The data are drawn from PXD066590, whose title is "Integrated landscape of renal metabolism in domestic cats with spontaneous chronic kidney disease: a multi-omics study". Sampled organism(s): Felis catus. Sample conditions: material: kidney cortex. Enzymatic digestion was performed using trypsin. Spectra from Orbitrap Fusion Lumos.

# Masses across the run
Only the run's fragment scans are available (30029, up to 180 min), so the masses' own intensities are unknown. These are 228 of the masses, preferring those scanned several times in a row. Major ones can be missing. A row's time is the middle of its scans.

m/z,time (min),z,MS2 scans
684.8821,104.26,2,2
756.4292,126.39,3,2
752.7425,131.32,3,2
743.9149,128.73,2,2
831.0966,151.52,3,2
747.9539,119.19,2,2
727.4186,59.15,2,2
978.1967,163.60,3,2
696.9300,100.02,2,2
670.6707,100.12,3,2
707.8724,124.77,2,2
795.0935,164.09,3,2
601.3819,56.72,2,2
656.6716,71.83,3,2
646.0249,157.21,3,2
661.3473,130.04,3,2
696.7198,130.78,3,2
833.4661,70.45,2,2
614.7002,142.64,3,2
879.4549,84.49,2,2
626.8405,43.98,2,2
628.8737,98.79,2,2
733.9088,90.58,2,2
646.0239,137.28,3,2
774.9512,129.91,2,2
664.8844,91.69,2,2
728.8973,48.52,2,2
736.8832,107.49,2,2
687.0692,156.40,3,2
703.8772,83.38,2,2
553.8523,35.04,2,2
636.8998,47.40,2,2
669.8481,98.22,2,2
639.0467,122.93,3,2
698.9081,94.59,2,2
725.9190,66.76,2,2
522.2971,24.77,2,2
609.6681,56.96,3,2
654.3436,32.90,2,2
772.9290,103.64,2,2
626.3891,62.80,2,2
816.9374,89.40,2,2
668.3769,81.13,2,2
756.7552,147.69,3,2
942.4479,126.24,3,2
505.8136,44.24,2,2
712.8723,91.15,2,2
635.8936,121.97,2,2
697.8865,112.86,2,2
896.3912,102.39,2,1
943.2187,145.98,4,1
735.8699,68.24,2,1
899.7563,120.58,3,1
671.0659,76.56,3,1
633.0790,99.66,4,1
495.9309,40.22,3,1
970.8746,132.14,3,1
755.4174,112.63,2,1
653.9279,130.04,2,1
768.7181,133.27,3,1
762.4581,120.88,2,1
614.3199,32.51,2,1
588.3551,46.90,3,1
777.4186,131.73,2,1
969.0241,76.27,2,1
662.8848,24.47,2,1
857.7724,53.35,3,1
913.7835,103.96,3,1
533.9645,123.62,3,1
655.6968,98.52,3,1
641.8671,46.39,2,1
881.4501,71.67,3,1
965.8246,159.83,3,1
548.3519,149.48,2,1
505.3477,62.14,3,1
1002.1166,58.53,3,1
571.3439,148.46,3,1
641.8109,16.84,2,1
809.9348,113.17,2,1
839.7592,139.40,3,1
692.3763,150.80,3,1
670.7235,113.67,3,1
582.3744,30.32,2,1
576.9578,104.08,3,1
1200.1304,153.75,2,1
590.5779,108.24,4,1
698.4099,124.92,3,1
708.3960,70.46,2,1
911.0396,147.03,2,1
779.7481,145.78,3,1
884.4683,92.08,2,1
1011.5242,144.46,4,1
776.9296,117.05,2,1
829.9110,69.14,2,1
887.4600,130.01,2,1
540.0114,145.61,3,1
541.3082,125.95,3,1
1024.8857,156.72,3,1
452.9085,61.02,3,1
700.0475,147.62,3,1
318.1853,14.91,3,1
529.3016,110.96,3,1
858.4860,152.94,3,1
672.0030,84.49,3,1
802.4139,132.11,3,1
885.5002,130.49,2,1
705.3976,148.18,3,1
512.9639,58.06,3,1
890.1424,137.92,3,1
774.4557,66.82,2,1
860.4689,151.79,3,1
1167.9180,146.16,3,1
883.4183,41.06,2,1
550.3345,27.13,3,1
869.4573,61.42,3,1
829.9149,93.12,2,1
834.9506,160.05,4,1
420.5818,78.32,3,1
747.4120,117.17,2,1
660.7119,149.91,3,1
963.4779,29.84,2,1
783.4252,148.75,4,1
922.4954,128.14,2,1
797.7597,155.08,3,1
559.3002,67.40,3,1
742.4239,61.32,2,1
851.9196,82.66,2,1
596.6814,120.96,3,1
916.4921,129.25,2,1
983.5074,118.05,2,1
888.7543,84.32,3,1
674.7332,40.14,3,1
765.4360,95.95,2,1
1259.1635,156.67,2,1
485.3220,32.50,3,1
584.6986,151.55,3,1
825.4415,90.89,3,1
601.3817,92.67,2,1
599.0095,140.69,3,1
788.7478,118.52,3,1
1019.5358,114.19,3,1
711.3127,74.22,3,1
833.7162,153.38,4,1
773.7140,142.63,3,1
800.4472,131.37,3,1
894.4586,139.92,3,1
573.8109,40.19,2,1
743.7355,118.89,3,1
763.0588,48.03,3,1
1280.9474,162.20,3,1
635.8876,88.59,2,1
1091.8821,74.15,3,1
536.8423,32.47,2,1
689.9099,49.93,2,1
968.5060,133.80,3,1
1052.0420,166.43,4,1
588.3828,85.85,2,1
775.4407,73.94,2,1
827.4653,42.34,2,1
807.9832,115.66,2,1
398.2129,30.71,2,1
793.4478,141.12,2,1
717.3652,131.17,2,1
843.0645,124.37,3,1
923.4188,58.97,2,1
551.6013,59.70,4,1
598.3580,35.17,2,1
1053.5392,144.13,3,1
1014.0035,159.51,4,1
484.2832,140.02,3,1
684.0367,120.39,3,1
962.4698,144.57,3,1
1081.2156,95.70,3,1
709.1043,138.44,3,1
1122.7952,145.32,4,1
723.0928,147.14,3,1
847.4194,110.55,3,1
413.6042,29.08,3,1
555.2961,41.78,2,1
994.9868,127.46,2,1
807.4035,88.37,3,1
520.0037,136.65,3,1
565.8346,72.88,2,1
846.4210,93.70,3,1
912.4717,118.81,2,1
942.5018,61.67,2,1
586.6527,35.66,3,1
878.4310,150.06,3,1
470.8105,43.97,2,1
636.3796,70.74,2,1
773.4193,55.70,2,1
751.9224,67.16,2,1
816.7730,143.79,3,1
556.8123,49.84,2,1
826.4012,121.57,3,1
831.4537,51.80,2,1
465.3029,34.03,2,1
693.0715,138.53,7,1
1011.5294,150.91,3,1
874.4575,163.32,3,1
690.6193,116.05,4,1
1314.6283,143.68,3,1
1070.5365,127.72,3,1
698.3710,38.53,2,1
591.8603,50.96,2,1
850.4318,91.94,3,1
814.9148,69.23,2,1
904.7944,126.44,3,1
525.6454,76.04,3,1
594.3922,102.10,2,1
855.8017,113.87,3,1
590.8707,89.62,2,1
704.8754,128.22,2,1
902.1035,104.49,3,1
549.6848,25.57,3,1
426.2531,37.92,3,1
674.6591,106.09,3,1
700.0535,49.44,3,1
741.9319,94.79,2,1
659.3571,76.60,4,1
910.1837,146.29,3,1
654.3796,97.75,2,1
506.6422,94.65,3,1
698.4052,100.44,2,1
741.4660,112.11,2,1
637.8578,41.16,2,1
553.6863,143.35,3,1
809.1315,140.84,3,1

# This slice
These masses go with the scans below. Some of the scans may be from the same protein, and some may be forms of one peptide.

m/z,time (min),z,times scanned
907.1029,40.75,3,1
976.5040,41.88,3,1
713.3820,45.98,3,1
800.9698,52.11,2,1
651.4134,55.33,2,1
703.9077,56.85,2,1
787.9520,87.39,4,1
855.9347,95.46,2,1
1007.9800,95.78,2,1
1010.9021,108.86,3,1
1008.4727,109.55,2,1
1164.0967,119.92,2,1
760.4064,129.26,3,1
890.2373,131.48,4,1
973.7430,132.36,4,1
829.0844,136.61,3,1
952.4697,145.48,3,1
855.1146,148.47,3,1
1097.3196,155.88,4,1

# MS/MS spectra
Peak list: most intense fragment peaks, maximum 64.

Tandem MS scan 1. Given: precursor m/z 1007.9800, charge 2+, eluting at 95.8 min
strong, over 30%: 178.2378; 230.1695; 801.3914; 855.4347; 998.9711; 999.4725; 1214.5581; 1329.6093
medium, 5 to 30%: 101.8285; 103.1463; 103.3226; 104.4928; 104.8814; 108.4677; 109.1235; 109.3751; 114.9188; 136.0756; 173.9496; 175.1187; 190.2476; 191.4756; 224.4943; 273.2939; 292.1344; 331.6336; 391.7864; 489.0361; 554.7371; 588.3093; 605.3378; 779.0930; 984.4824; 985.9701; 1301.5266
Annotated peaks: 175.1187: y1; 605.3378: y5; 855.4347: y7; 984.4824: y8; 1214.5581: y10; 1329.6093: y11; 801.3914: b6; 588.3093: y5-17; 998.9711: precursor-18^2+; 999.4725: precursor-17^2+; 136.0756: Imm-Y; 230.1695: intact tag
Candidates:
#1 [TMT6plex]-DNGGLDTEESYPYLGR, 90%
From: Cathepsin L1 (LOC101086605, A0ABI7WP54)

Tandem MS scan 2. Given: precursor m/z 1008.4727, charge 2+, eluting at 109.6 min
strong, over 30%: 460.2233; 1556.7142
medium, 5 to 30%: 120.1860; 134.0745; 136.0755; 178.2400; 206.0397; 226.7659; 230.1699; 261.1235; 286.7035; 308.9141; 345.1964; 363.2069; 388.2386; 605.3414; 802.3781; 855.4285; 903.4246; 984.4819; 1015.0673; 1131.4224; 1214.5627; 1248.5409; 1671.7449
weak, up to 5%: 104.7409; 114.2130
Relative to scan 1, this peptide measures about 0.99 Da heavier. Recurring here: scan 1's y5, y7, y8 and y10. Moved by the same mass: scan 1's b6 to 802.3781.
Annotated peaks: 605.3414: y5; 855.4285: y7; 984.4819: y8; 1214.5627: y10; 1556.7142: y14; 345.1964: b1; 460.2233: b2; 802.3781: b6; 903.4246: b7; 1248.5409: b10; 1671.7449: b13; 261.1235: internal YP; 136.0755: Imm-Y; 230.1699: intact tag
Candidates:
#1 [TMT6plex]-DN[Deamidated]GGLDTEESYPYLGR, 99%
From: Cathepsin L1 (LOC101086605, A0ABI7WP54)

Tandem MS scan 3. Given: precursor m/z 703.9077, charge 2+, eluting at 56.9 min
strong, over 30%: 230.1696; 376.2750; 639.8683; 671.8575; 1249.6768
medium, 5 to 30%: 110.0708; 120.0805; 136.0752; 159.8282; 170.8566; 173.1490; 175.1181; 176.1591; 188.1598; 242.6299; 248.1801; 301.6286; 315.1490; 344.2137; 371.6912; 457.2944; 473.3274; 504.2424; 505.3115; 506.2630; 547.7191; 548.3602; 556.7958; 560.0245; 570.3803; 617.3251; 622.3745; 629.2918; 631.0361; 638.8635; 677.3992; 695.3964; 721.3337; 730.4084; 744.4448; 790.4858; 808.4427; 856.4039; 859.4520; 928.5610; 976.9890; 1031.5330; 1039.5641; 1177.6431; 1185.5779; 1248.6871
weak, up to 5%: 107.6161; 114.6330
Annotated peaks: 376.2750: y1; 548.3602: y3; 677.3992: y4; 790.4858: y5; 344.2137: b1; 504.2424: b2; 617.3251: b3; 730.4084: b4; 859.4520: b5; 1031.5330: b7; 695.3964: precursor-17^2+; 230.1696: intact tag
Candidates:
#1 [TMT6plex]-NC[Carbamidomethyl]LLETAK[TMT6plex], 99%
From: Rho-associated protein kinase 2 (ROCK2, A0ABI7XT01)

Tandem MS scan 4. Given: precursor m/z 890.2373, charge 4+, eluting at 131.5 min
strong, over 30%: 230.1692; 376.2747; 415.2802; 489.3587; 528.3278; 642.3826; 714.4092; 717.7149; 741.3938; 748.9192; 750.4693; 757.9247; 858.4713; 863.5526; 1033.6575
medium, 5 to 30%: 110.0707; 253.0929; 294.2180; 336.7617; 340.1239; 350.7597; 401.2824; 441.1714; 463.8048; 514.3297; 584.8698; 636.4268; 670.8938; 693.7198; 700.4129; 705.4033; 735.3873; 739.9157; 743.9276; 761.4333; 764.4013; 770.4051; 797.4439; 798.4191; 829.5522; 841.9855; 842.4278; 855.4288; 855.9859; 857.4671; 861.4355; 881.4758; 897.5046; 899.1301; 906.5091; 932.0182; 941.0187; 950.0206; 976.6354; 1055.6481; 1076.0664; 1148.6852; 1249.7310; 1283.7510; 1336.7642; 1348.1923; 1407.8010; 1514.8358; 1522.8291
Annotated peaks: none
Candidates: unidentified

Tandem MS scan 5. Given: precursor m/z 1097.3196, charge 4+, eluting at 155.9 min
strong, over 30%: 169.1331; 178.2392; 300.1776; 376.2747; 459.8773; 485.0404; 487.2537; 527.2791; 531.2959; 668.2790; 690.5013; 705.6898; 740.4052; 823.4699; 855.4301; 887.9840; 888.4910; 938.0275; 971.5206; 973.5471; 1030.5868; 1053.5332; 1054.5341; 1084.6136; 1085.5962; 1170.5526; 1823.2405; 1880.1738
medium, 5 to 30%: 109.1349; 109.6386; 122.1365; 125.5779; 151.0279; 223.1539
Annotated peaks: 740.4052: y6; 855.4301: y7; 1053.5332: y9; 531.2959: b3; 971.5206: b7; 1084.6136: b8; 823.4699: b13^2+; 887.9840: b14^2+; 888.4910: b14^2+ isotope; 1054.5341: y9 isotope
Candidates:
#1 [TMT6plex]-VSDIEPTIPLTHLEVALAAGETPVQYC[Carbamidomethyl]AQPTN[Deamidated]GVVYFR, 60%
From: Pitrilysin metalloproteinase 1 (PITRM1, A0ABI7Z2T3), if the peptide is right

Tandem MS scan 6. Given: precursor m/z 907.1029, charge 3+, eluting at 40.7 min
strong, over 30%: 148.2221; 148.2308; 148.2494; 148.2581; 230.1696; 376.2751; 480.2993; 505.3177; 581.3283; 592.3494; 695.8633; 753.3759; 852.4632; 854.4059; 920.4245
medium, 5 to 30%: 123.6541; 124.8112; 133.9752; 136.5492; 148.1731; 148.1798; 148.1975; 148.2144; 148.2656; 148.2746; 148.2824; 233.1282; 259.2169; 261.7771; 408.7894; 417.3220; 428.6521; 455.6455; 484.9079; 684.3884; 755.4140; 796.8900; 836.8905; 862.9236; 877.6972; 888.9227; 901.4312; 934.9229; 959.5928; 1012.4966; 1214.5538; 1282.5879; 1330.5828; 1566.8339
Annotated peaks: 376.2751: y1; 505.3177: y2; 592.3494: y3; 755.4140: y4; 852.4632: y5; 1012.4966: y6; 1214.5538: y8; 959.5928: b5; 480.2993: b5^2+; 581.3283: b7^2+; 695.8633: b9^2+; 753.3759: b10^2+; 796.8900: b11^2+; 854.4059: b12^2+; 901.4312: precursor-17^3+; 230.1696: intact tag
Candidates:
#1 [TMT6plex]-K[TMT6plex]GSLDSDNDDSDC[Carbamidomethyl]PYSEK[TMT6plex], 99%
From: Anion exchange protein (SLC4A4, A0ABI7XV37)

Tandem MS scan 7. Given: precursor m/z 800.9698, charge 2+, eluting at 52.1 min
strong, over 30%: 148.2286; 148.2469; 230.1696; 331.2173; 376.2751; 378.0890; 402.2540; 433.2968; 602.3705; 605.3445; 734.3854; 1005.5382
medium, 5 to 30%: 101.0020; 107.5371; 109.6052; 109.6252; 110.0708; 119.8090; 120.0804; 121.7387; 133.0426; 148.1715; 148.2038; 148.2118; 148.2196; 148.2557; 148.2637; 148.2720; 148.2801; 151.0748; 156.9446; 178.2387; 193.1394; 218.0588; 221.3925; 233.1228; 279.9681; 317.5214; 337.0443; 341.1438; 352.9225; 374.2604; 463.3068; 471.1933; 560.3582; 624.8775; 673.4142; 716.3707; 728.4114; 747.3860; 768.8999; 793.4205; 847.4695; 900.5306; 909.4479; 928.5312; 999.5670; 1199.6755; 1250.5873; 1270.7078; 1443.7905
Annotated peaks: 376.2751: y1; 602.3705: y3; 673.4142: y4; 1199.6755: y10; 1270.7078: y11; 331.2173: b1; 402.2540: b2; 728.4114: b6; 928.5312: b8; 999.5670: b9; 374.2604: a2; 900.5306: a8; 230.1696: intact tag
Candidates:
#1 [TMT6plex]-TAPSAASLAPEK[TMT6plex], 99%
From: Leukocyte receptor cluster member 4 (MBOAT7, A0ABI8AN35)

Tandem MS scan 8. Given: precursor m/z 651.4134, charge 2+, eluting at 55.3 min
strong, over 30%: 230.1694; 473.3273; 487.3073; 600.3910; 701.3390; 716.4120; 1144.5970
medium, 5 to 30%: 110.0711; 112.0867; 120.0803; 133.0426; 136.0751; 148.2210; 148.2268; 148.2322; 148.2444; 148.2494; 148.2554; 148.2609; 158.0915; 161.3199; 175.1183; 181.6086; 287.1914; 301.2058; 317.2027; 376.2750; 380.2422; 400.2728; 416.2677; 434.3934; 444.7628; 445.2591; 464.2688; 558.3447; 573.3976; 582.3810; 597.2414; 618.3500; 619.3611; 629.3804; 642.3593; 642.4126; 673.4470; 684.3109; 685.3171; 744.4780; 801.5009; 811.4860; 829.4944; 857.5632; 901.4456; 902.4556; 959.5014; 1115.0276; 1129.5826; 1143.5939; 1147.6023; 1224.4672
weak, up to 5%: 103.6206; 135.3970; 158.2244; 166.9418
Annotated peaks: 376.2750: y1; 473.3273: y2; 673.4470: y4; 744.4780: y5; 857.5632: y6; 317.2027: b1; 445.2591: b2; 558.3447: b3; 629.3804: b4; 716.4120: b5; 829.4944: b6; 811.4860: b6-18; 801.5009: a6; 642.4126: precursor-18^2+; 230.1694: intact tag
Candidates:
#1 [TMT6plex]-SQLASIPK[TMT6plex], 99%
From: Myosin VIIB (MYO7B, A0ABI7YG53)

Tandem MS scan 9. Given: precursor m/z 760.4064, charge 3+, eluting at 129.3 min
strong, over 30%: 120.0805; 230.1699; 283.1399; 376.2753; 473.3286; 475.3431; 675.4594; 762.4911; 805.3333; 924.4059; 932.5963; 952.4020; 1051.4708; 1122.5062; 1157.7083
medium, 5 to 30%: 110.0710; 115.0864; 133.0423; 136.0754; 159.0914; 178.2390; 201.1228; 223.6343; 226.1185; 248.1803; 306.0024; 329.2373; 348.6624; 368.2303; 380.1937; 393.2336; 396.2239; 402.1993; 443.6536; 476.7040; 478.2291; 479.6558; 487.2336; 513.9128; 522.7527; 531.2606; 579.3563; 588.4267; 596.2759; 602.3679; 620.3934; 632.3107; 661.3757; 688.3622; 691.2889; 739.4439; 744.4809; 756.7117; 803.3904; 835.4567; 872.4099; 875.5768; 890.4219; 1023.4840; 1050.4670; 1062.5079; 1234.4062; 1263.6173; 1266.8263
Annotated peaks: 376.2753: y1; 475.3431: y2; 588.4267: y3; 675.4594: y4; 762.4911: y5; 875.5768: y6; 932.5963: y7; 1157.7083: y9; 579.3563: y9^2+; 531.2606: b3; 691.2889: b4; 805.3333: b5; 952.4020: b6; 1051.4708: b7; 1122.5062: b8; 744.4809: y5-18; 924.4059: a6; 201.1228: internal LS; 226.1185: internal PQ; 283.1399: internal PQG; 396.2239: internal VAPQ; 120.0805: Imm-F; 133.0423: Imm-C(cam); 230.1699: intact tag
Candidates:
#1 [TMT6plex]-EGDC[Carbamidomethyl]NFVAPQGLSSIVK[TMT6plex], 99%
From: Renalase, FAD dependent amine oxidase (RNLS, A0ABI7WAI1)

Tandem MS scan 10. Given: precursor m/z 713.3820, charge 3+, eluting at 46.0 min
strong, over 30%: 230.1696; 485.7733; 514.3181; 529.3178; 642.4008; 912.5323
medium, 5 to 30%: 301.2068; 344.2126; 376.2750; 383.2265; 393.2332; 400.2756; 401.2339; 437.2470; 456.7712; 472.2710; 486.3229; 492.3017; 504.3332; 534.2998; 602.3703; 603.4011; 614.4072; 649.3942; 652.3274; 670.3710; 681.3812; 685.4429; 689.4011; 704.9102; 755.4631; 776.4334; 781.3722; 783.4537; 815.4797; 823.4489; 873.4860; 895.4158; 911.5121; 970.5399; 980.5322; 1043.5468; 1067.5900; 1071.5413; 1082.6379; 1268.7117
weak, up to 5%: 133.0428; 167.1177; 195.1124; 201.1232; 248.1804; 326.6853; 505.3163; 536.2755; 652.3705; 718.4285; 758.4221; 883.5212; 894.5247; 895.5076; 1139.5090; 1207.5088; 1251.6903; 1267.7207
Annotated peaks: 376.2750: y1; 505.3163: y2; 602.3703: y3; 689.4011: y4; 776.4334: y5; 873.4860: y6; 437.2470: y6^2+; 970.5399: y7; 485.7733: y7^2+; 1067.5900: y8; 534.2998: y8^2+; 301.2068: b1; 472.2710: b4; 670.3710: b6; 783.4537: b7; 911.5121: b8; 1071.5413: b9; 758.4221: y5-18; 755.4631: a7; 883.5212: a8; 1043.5468: a9; 133.0428: Imm-C(cam); 230.1696: intact tag
Candidates:
#1 [TMT6plex]-AGGGPTLQC[Carbamidomethyl]PPPSSPEK[TMT6plex], 99%
From: Leukocyte receptor cluster member 4 (MBOAT7, A0ABI8AN35)

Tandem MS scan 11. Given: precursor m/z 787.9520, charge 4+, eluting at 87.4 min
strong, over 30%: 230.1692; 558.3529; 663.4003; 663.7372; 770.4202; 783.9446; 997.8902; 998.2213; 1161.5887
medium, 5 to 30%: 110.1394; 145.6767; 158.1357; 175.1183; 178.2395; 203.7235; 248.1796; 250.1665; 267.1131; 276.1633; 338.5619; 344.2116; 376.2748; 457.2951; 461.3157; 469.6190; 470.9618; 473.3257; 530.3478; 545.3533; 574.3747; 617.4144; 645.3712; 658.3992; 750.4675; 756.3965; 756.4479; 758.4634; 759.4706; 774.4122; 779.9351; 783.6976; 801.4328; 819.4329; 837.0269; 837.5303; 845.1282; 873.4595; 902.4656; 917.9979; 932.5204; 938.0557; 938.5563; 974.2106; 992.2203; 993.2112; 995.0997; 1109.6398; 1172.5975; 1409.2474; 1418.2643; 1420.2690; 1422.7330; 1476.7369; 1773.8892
Annotated peaks: 376.2748: y1; 617.4144: y3; 545.3533: y5^2+; 658.3992: y7^2+; 837.0269: y8^2+; 938.0557: y10^2+; 663.4003: y11^3+; 344.2116: b1; 457.2951: b2; 645.3712: b4; 819.4329: b6; 932.5204: b7; 1161.5887: b9; 1476.7369: b12; 801.4328: b6-18; 530.3478: a3; 783.6976: precursor-17^4+; 230.1692: intact tag; 663.7372: y11^3+ isotope; 783.9446: precursor-17^4+ isotope; 837.5303: y8^2+ isotope; 938.5563: y10^2+ isotope
Candidates:
#1 [TMT6plex]-NLTSSSLNDISDK[TMT6plex]PEK[TMT6plex]DQLK[TMT6plex], 99%
From: Anion exchange protein (SLC4A4, A0ABI7XV37)

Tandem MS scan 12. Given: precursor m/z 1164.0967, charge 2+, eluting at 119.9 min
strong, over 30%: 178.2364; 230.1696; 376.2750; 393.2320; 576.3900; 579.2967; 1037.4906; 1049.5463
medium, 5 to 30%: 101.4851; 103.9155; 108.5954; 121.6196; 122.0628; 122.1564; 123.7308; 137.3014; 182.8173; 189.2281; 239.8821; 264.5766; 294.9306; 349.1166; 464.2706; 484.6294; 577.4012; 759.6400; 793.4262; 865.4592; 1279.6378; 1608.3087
Annotated peaks: 376.2750: y1; 576.3900: y3; 865.4592: y5; 1049.5463: y7; 393.2320: b1; 464.2706: b2; 579.2967: b3; 793.4262: b5; 1037.4906: b7; 230.1696: intact tag
Candidates:
#1 [TMT6plex]-YADLTEDQLPSC[Carbamidomethyl]ESLK[TMT6plex], 99%
From: Phosphoglycerate mutase (PGAM1, A0ABI7Y6N8)

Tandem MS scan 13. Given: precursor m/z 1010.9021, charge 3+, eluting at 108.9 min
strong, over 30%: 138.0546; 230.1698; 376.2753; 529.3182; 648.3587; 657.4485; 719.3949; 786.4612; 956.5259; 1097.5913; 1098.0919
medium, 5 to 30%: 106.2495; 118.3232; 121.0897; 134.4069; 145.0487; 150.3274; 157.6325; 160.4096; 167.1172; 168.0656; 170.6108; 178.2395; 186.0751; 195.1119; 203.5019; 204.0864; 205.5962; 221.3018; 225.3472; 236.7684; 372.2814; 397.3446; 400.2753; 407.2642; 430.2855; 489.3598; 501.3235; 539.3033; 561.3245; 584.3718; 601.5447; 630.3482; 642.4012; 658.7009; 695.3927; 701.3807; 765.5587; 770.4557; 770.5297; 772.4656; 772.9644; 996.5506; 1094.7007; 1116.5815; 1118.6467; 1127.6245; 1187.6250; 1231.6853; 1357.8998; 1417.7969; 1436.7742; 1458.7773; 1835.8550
Annotated peaks: 376.2753: y1; 489.3598: y2; 657.4485: y4; 770.5297: y5; 1118.6467: y8; 1458.7773: y11; 400.2753: b2; 529.3182: b3; 642.4012: b4; 770.4557: b5; 1127.6245: b8; 786.4612: b10^2+; 956.5259: b13^2+; 372.2814: a2; 501.3235: a3; 230.1698: intact tag
Candidates:
#1 [TMT6plex]-GLELQTQQSK[TMT6plex]PQDTSC[Carbamidomethyl]LPALK[TMT6plex] via the M+1 peak, 99%
From: Pitrilysin metalloproteinase 1 (PITRM1, A0ABI7Z2T3)

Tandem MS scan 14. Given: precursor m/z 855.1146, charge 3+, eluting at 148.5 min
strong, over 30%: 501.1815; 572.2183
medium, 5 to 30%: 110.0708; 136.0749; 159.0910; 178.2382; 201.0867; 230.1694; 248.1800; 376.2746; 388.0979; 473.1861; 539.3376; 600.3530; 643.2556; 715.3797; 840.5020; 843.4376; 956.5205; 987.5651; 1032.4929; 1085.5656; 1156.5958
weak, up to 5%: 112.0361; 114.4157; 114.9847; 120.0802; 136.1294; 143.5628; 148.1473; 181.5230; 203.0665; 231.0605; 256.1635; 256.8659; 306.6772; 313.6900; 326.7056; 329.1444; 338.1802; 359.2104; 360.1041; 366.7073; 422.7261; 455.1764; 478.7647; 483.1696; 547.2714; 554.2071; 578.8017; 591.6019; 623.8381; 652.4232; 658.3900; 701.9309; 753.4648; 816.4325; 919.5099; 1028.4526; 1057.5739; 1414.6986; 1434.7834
Annotated peaks: 376.2746: y1; 539.3376: y2; 652.4232: y3; 753.4648: y4; 840.5020: y5; 987.5651: y6; 359.2104: b1; 600.3530: b3; 715.3797: b4; 843.4376: b5; 956.5205: b6; 1085.5656: b7; 1156.5958: b8; 1057.5739: a7; 329.1444: internal AEQ; 120.0802: Imm-F; 136.0749: Imm-Y; 230.1694: intact tag
Candidates:
#1 [TMT6plex]-ELQDQLEAEQYFSTLYK[TMT6plex], 99%
From: Rho-associated protein kinase 2 (ROCK2, A0ABI7XT01)

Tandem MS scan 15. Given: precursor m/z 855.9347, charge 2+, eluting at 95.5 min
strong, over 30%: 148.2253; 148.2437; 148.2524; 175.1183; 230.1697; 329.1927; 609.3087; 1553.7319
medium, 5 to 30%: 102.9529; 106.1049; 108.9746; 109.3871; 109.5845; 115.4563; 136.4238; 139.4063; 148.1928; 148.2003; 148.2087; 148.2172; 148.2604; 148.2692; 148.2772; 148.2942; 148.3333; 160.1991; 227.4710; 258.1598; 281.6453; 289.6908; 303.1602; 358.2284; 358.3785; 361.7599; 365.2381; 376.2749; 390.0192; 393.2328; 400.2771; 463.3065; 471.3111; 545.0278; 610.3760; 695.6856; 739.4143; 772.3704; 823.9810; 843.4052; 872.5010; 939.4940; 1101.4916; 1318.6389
Annotated peaks: 376.2749: y1; 463.3065: y2; 610.3760: y3; 739.4143: y4; 939.4940: y6; 1318.6389: y9; 393.2328: b1; 609.3087: b3; 772.3704: b4; 843.4052: b5; 1101.4916: b7; 365.2381: a1; 230.1697: intact tag
Candidates:
#1 [TMT6plex]-YSEYAEEFSK[TMT6plex], 99%
From: Myotubularin phosphatase domain-containing protein (MTMR6, A0ABI7ZQK7)

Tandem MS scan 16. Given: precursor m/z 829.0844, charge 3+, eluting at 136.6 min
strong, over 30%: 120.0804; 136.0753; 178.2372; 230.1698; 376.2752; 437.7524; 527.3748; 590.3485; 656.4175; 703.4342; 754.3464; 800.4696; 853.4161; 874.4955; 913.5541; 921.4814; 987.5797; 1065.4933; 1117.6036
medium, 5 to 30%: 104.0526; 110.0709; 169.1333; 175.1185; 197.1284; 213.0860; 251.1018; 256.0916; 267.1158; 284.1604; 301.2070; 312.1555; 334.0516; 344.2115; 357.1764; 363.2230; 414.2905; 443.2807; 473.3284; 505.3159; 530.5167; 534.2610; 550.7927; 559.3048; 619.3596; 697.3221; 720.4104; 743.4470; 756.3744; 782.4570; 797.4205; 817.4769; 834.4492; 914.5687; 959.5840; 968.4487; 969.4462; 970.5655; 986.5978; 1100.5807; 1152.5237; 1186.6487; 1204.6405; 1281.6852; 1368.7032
Annotated peaks: 175.1185: y1; 534.2610: y5; 697.3221: y6; 754.3464: y7; 853.4161: y8; 968.4487: y9; 1065.4933: y10; 1152.5237: y11; 301.2070: b1; 414.2905: b2; 527.3748: b3; 656.4175: b4; 743.4470: b5; 800.4696: b6; 913.5541: b7; 970.5655: b8; 1186.6487: b10; 782.4570: b6-18; 312.1555: internal PDV; 120.0804: Imm-F; 136.0753: Imm-Y; 230.1698: intact tag; 969.4462: y9 isotope
Candidates:
#1 [TMT6plex]-ALIESGLGTDFSPDVGYNGSTR, 99%
From: Pitrilysin metalloproteinase 1 (PITRM1, A0ABI7Z2T3)

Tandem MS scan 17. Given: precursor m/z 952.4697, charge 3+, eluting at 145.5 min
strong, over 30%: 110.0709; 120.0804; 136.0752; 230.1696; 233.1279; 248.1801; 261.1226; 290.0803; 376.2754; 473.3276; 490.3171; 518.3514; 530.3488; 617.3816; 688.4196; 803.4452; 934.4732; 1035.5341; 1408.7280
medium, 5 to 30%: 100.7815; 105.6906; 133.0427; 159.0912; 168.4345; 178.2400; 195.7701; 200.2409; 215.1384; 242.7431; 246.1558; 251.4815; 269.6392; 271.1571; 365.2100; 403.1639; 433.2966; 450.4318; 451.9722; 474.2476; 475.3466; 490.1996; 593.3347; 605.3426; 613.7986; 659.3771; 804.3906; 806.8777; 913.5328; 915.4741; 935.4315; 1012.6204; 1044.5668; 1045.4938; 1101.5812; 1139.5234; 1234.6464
Annotated peaks: 376.2754: y1; 473.3276: y2; 530.3488: y3; 617.3816: y4; 688.4196: y5; 803.4452: y6; 1035.5341: y8; 1408.7280: y11; 290.0803: b2; 403.1639: b3; 490.1996: b4; 133.0427: a1; 215.1384: internal LT; 233.1279: internal PY-28; 261.1226: internal PY; 136.0752: Imm-Y; 230.1696: intact tag
Candidates:
#1 C[Carbamidomethyl]ELSSSVQTDINLPYLTMDASGPK[TMT6plex], 99%
From: Stress-70 protein, mitochondrial (HSPA9, A0ABI7Z9Y6)

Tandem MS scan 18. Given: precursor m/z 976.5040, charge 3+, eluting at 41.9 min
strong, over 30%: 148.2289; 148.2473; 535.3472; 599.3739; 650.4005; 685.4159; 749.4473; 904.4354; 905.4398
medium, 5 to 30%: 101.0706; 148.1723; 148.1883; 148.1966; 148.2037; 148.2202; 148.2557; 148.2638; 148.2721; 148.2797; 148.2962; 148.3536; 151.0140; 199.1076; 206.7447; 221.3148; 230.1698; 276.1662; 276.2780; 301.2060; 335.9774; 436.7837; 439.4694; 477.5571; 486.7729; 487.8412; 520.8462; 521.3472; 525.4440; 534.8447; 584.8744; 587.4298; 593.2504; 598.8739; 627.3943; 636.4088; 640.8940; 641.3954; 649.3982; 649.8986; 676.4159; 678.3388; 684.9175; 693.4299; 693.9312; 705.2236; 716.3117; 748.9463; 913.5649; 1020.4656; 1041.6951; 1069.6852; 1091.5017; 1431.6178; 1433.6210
Annotated peaks: 276.1662: y2; 678.3388: y6; 904.4354: y8; 1431.6178: y13; 716.3117: y13^2+; 587.4298: b1; 436.7837: b4^2+; 534.8447: b6^2+; 598.8739: b7^2+; 649.3982: b8^2+; 684.9175: b9^2+; 748.9463: b10^2+; 101.0706: Imm-Q; 230.1698: intact tag; 649.8986: b8^2+ isotope; 650.4005: b8^2+ 2nd isotope; 905.4398: y8 isotope
Candidates:
#1 [TMT6plex]-K[TMT6plex]TPSPVQTAQPEDADPESSVETR, 90%
From: Glycophorin-A (GYPA, A0ABI7VSI0)

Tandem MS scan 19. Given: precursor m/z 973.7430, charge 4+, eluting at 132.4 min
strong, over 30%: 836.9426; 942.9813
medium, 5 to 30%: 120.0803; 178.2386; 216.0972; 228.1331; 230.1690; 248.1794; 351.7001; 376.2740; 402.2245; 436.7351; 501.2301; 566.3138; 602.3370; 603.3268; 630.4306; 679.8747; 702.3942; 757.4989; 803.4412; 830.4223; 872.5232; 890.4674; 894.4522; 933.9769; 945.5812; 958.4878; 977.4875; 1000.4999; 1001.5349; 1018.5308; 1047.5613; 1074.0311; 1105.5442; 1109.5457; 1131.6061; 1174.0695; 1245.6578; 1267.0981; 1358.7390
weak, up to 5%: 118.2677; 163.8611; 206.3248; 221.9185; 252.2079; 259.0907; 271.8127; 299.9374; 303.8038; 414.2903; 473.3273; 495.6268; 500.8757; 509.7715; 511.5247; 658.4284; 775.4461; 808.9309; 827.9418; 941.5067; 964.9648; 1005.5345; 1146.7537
Annotated peaks: 376.2740: y1; 1047.5613: y7; 602.3370: y8^2+; 836.9426: y13^2+; 894.4522: y14^2+; 942.9813: y15^2+; 1000.4999: y16^2+; 1074.0311: y17^2+; 1109.5457: y18^2+; 1174.0695: y19^2+; 1267.0981: y21^2+; 603.3268: b4; 702.3942: b5; 803.4412: b6; 890.4674: b7; 1018.5308: b8; 1131.6061: b9; 1245.6578: b10; 1358.7390: b11; 827.9418: y13-18^2+; 933.9769: y15-18^2+; 775.4461: a6; 216.0972: internal SQ; 228.1331: internal QV; 259.0907: internal EE; 120.0803: Imm-F; 230.1690: intact tag
Candidates:
#1 [TMT6plex]-GSTQVTSQLNIGEEAFDPDGPISDRPMSNLEK[TMT6plex] via the M+1 peak, 99%
From: Myosin VIIB (MYO7B, A0ABI7YG53)

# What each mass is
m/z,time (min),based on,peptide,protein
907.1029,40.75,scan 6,[TMT6plex]-K[TMT6plex]GSLDSDNDDSDC[Carbamidomethyl]PYSEK[TMT6plex],SLC4A4
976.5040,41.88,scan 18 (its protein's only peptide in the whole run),[TMT6plex]-K[TMT6plex]TPSPVQTAQPEDADPESSVETR,GYPA (rests on one peptide)
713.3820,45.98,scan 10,[TMT6plex]-AGGGPTLQC[Carbamidomethyl]PPPSSPEK[TMT6plex],MBOAT7
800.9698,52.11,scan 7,[TMT6plex]-TAPSAASLAPEK[TMT6plex],MBOAT7
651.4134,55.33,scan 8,[TMT6plex]-SQLASIPK[TMT6plex],MYO7B
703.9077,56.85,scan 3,[TMT6plex]-NC[Carbamidomethyl]LLETAK[TMT6plex],ROCK2
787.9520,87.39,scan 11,[TMT6plex]-NLTSSSLNDISDK[TMT6plex]PEK[TMT6plex]DQLK[TMT6plex],SLC4A4
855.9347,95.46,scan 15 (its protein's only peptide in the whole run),[TMT6plex]-YSEYAEEFSK[TMT6plex],MTMR6 (rests on one peptide)
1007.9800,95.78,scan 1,[TMT6plex]-DNGGLDTEESYPYLGR,Cathepsin L1 (A0ABI7WP54)
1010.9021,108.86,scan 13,[TMT6plex]-GLELQTQQSK[TMT6plex]PQDTSC[Carbamidomethyl]LPALK[TMT6plex] via the M+1 peak,PITRM1
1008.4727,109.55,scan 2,[TMT6plex]-DN[Deamidated]GGLDTEESYPYLGR,Cathepsin L1 (A0ABI7WP54)
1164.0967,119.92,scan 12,[TMT6plex]-YADLTEDQLPSC[Carbamidomethyl]ESLK[TMT6plex],PGAM1
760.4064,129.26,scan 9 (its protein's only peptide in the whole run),[TMT6plex]-EGDC[Carbamidomethyl]NFVAPQGLSSIVK[TMT6plex],RNLS (rests on one peptide)
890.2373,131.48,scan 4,no label,-
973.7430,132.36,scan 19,[TMT6plex]-GSTQVTSQLNIGEEAFDPDGPISDRPMSNLEK[TMT6plex] via the M+1 peak,MYO7B
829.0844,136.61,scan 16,[TMT6plex]-ALIESGLGTDFSPDVGYNGSTR,PITRM1
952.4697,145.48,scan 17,C[Carbamidomethyl]ELSSSVQTDINLPYLTMDASGPK[TMT6plex],HSPA9
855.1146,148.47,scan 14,[TMT6plex]-ELQDQLEAEQYFSTLYK[TMT6plex],ROCK2
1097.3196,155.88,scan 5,[TMT6plex]-VSDIEPTIPLTHLEVALAAGETPVQYC[Carbamidomethyl]AQPTN[Deamidated]GVVYFR (uncertain),"PITRM1, if the peptide is right"

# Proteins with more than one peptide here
- Scans 3 and 14: 2 peptides of Rho-associated protein kinase 2 (ROCK2, A0ABI7XT01). These scans cover residues 606-613 and 861-877 of its 1457 residues.
- Scans 6 and 11: 2 peptides of Anion exchange protein (SLC4A4, A0ABI7XV37). These scans cover residues 319-338 and 1093-1110 of its 1148 residues.
- Scans 7 and 10: 2 peptides of Leukocyte receptor cluster member 4 (MBOAT7, A0ABI8AN35). These scans cover residues 275-291 and 460-471 of its 475 residues.
- Scans 8 and 19: 2 peptides of Myosin VIIB (MYO7B, A0ABI7YG53). These scans cover residues 1061-1092 and 1949-1956 of its 2115 residues.
- Scans 13 and 16: 2 peptides of Pitrilysin metalloproteinase 1 (PITRM1, A0ABI7Z2T3). These scans cover residues 364-385 and 541-561 of its 1036 residues. Scan 5 may belong here too.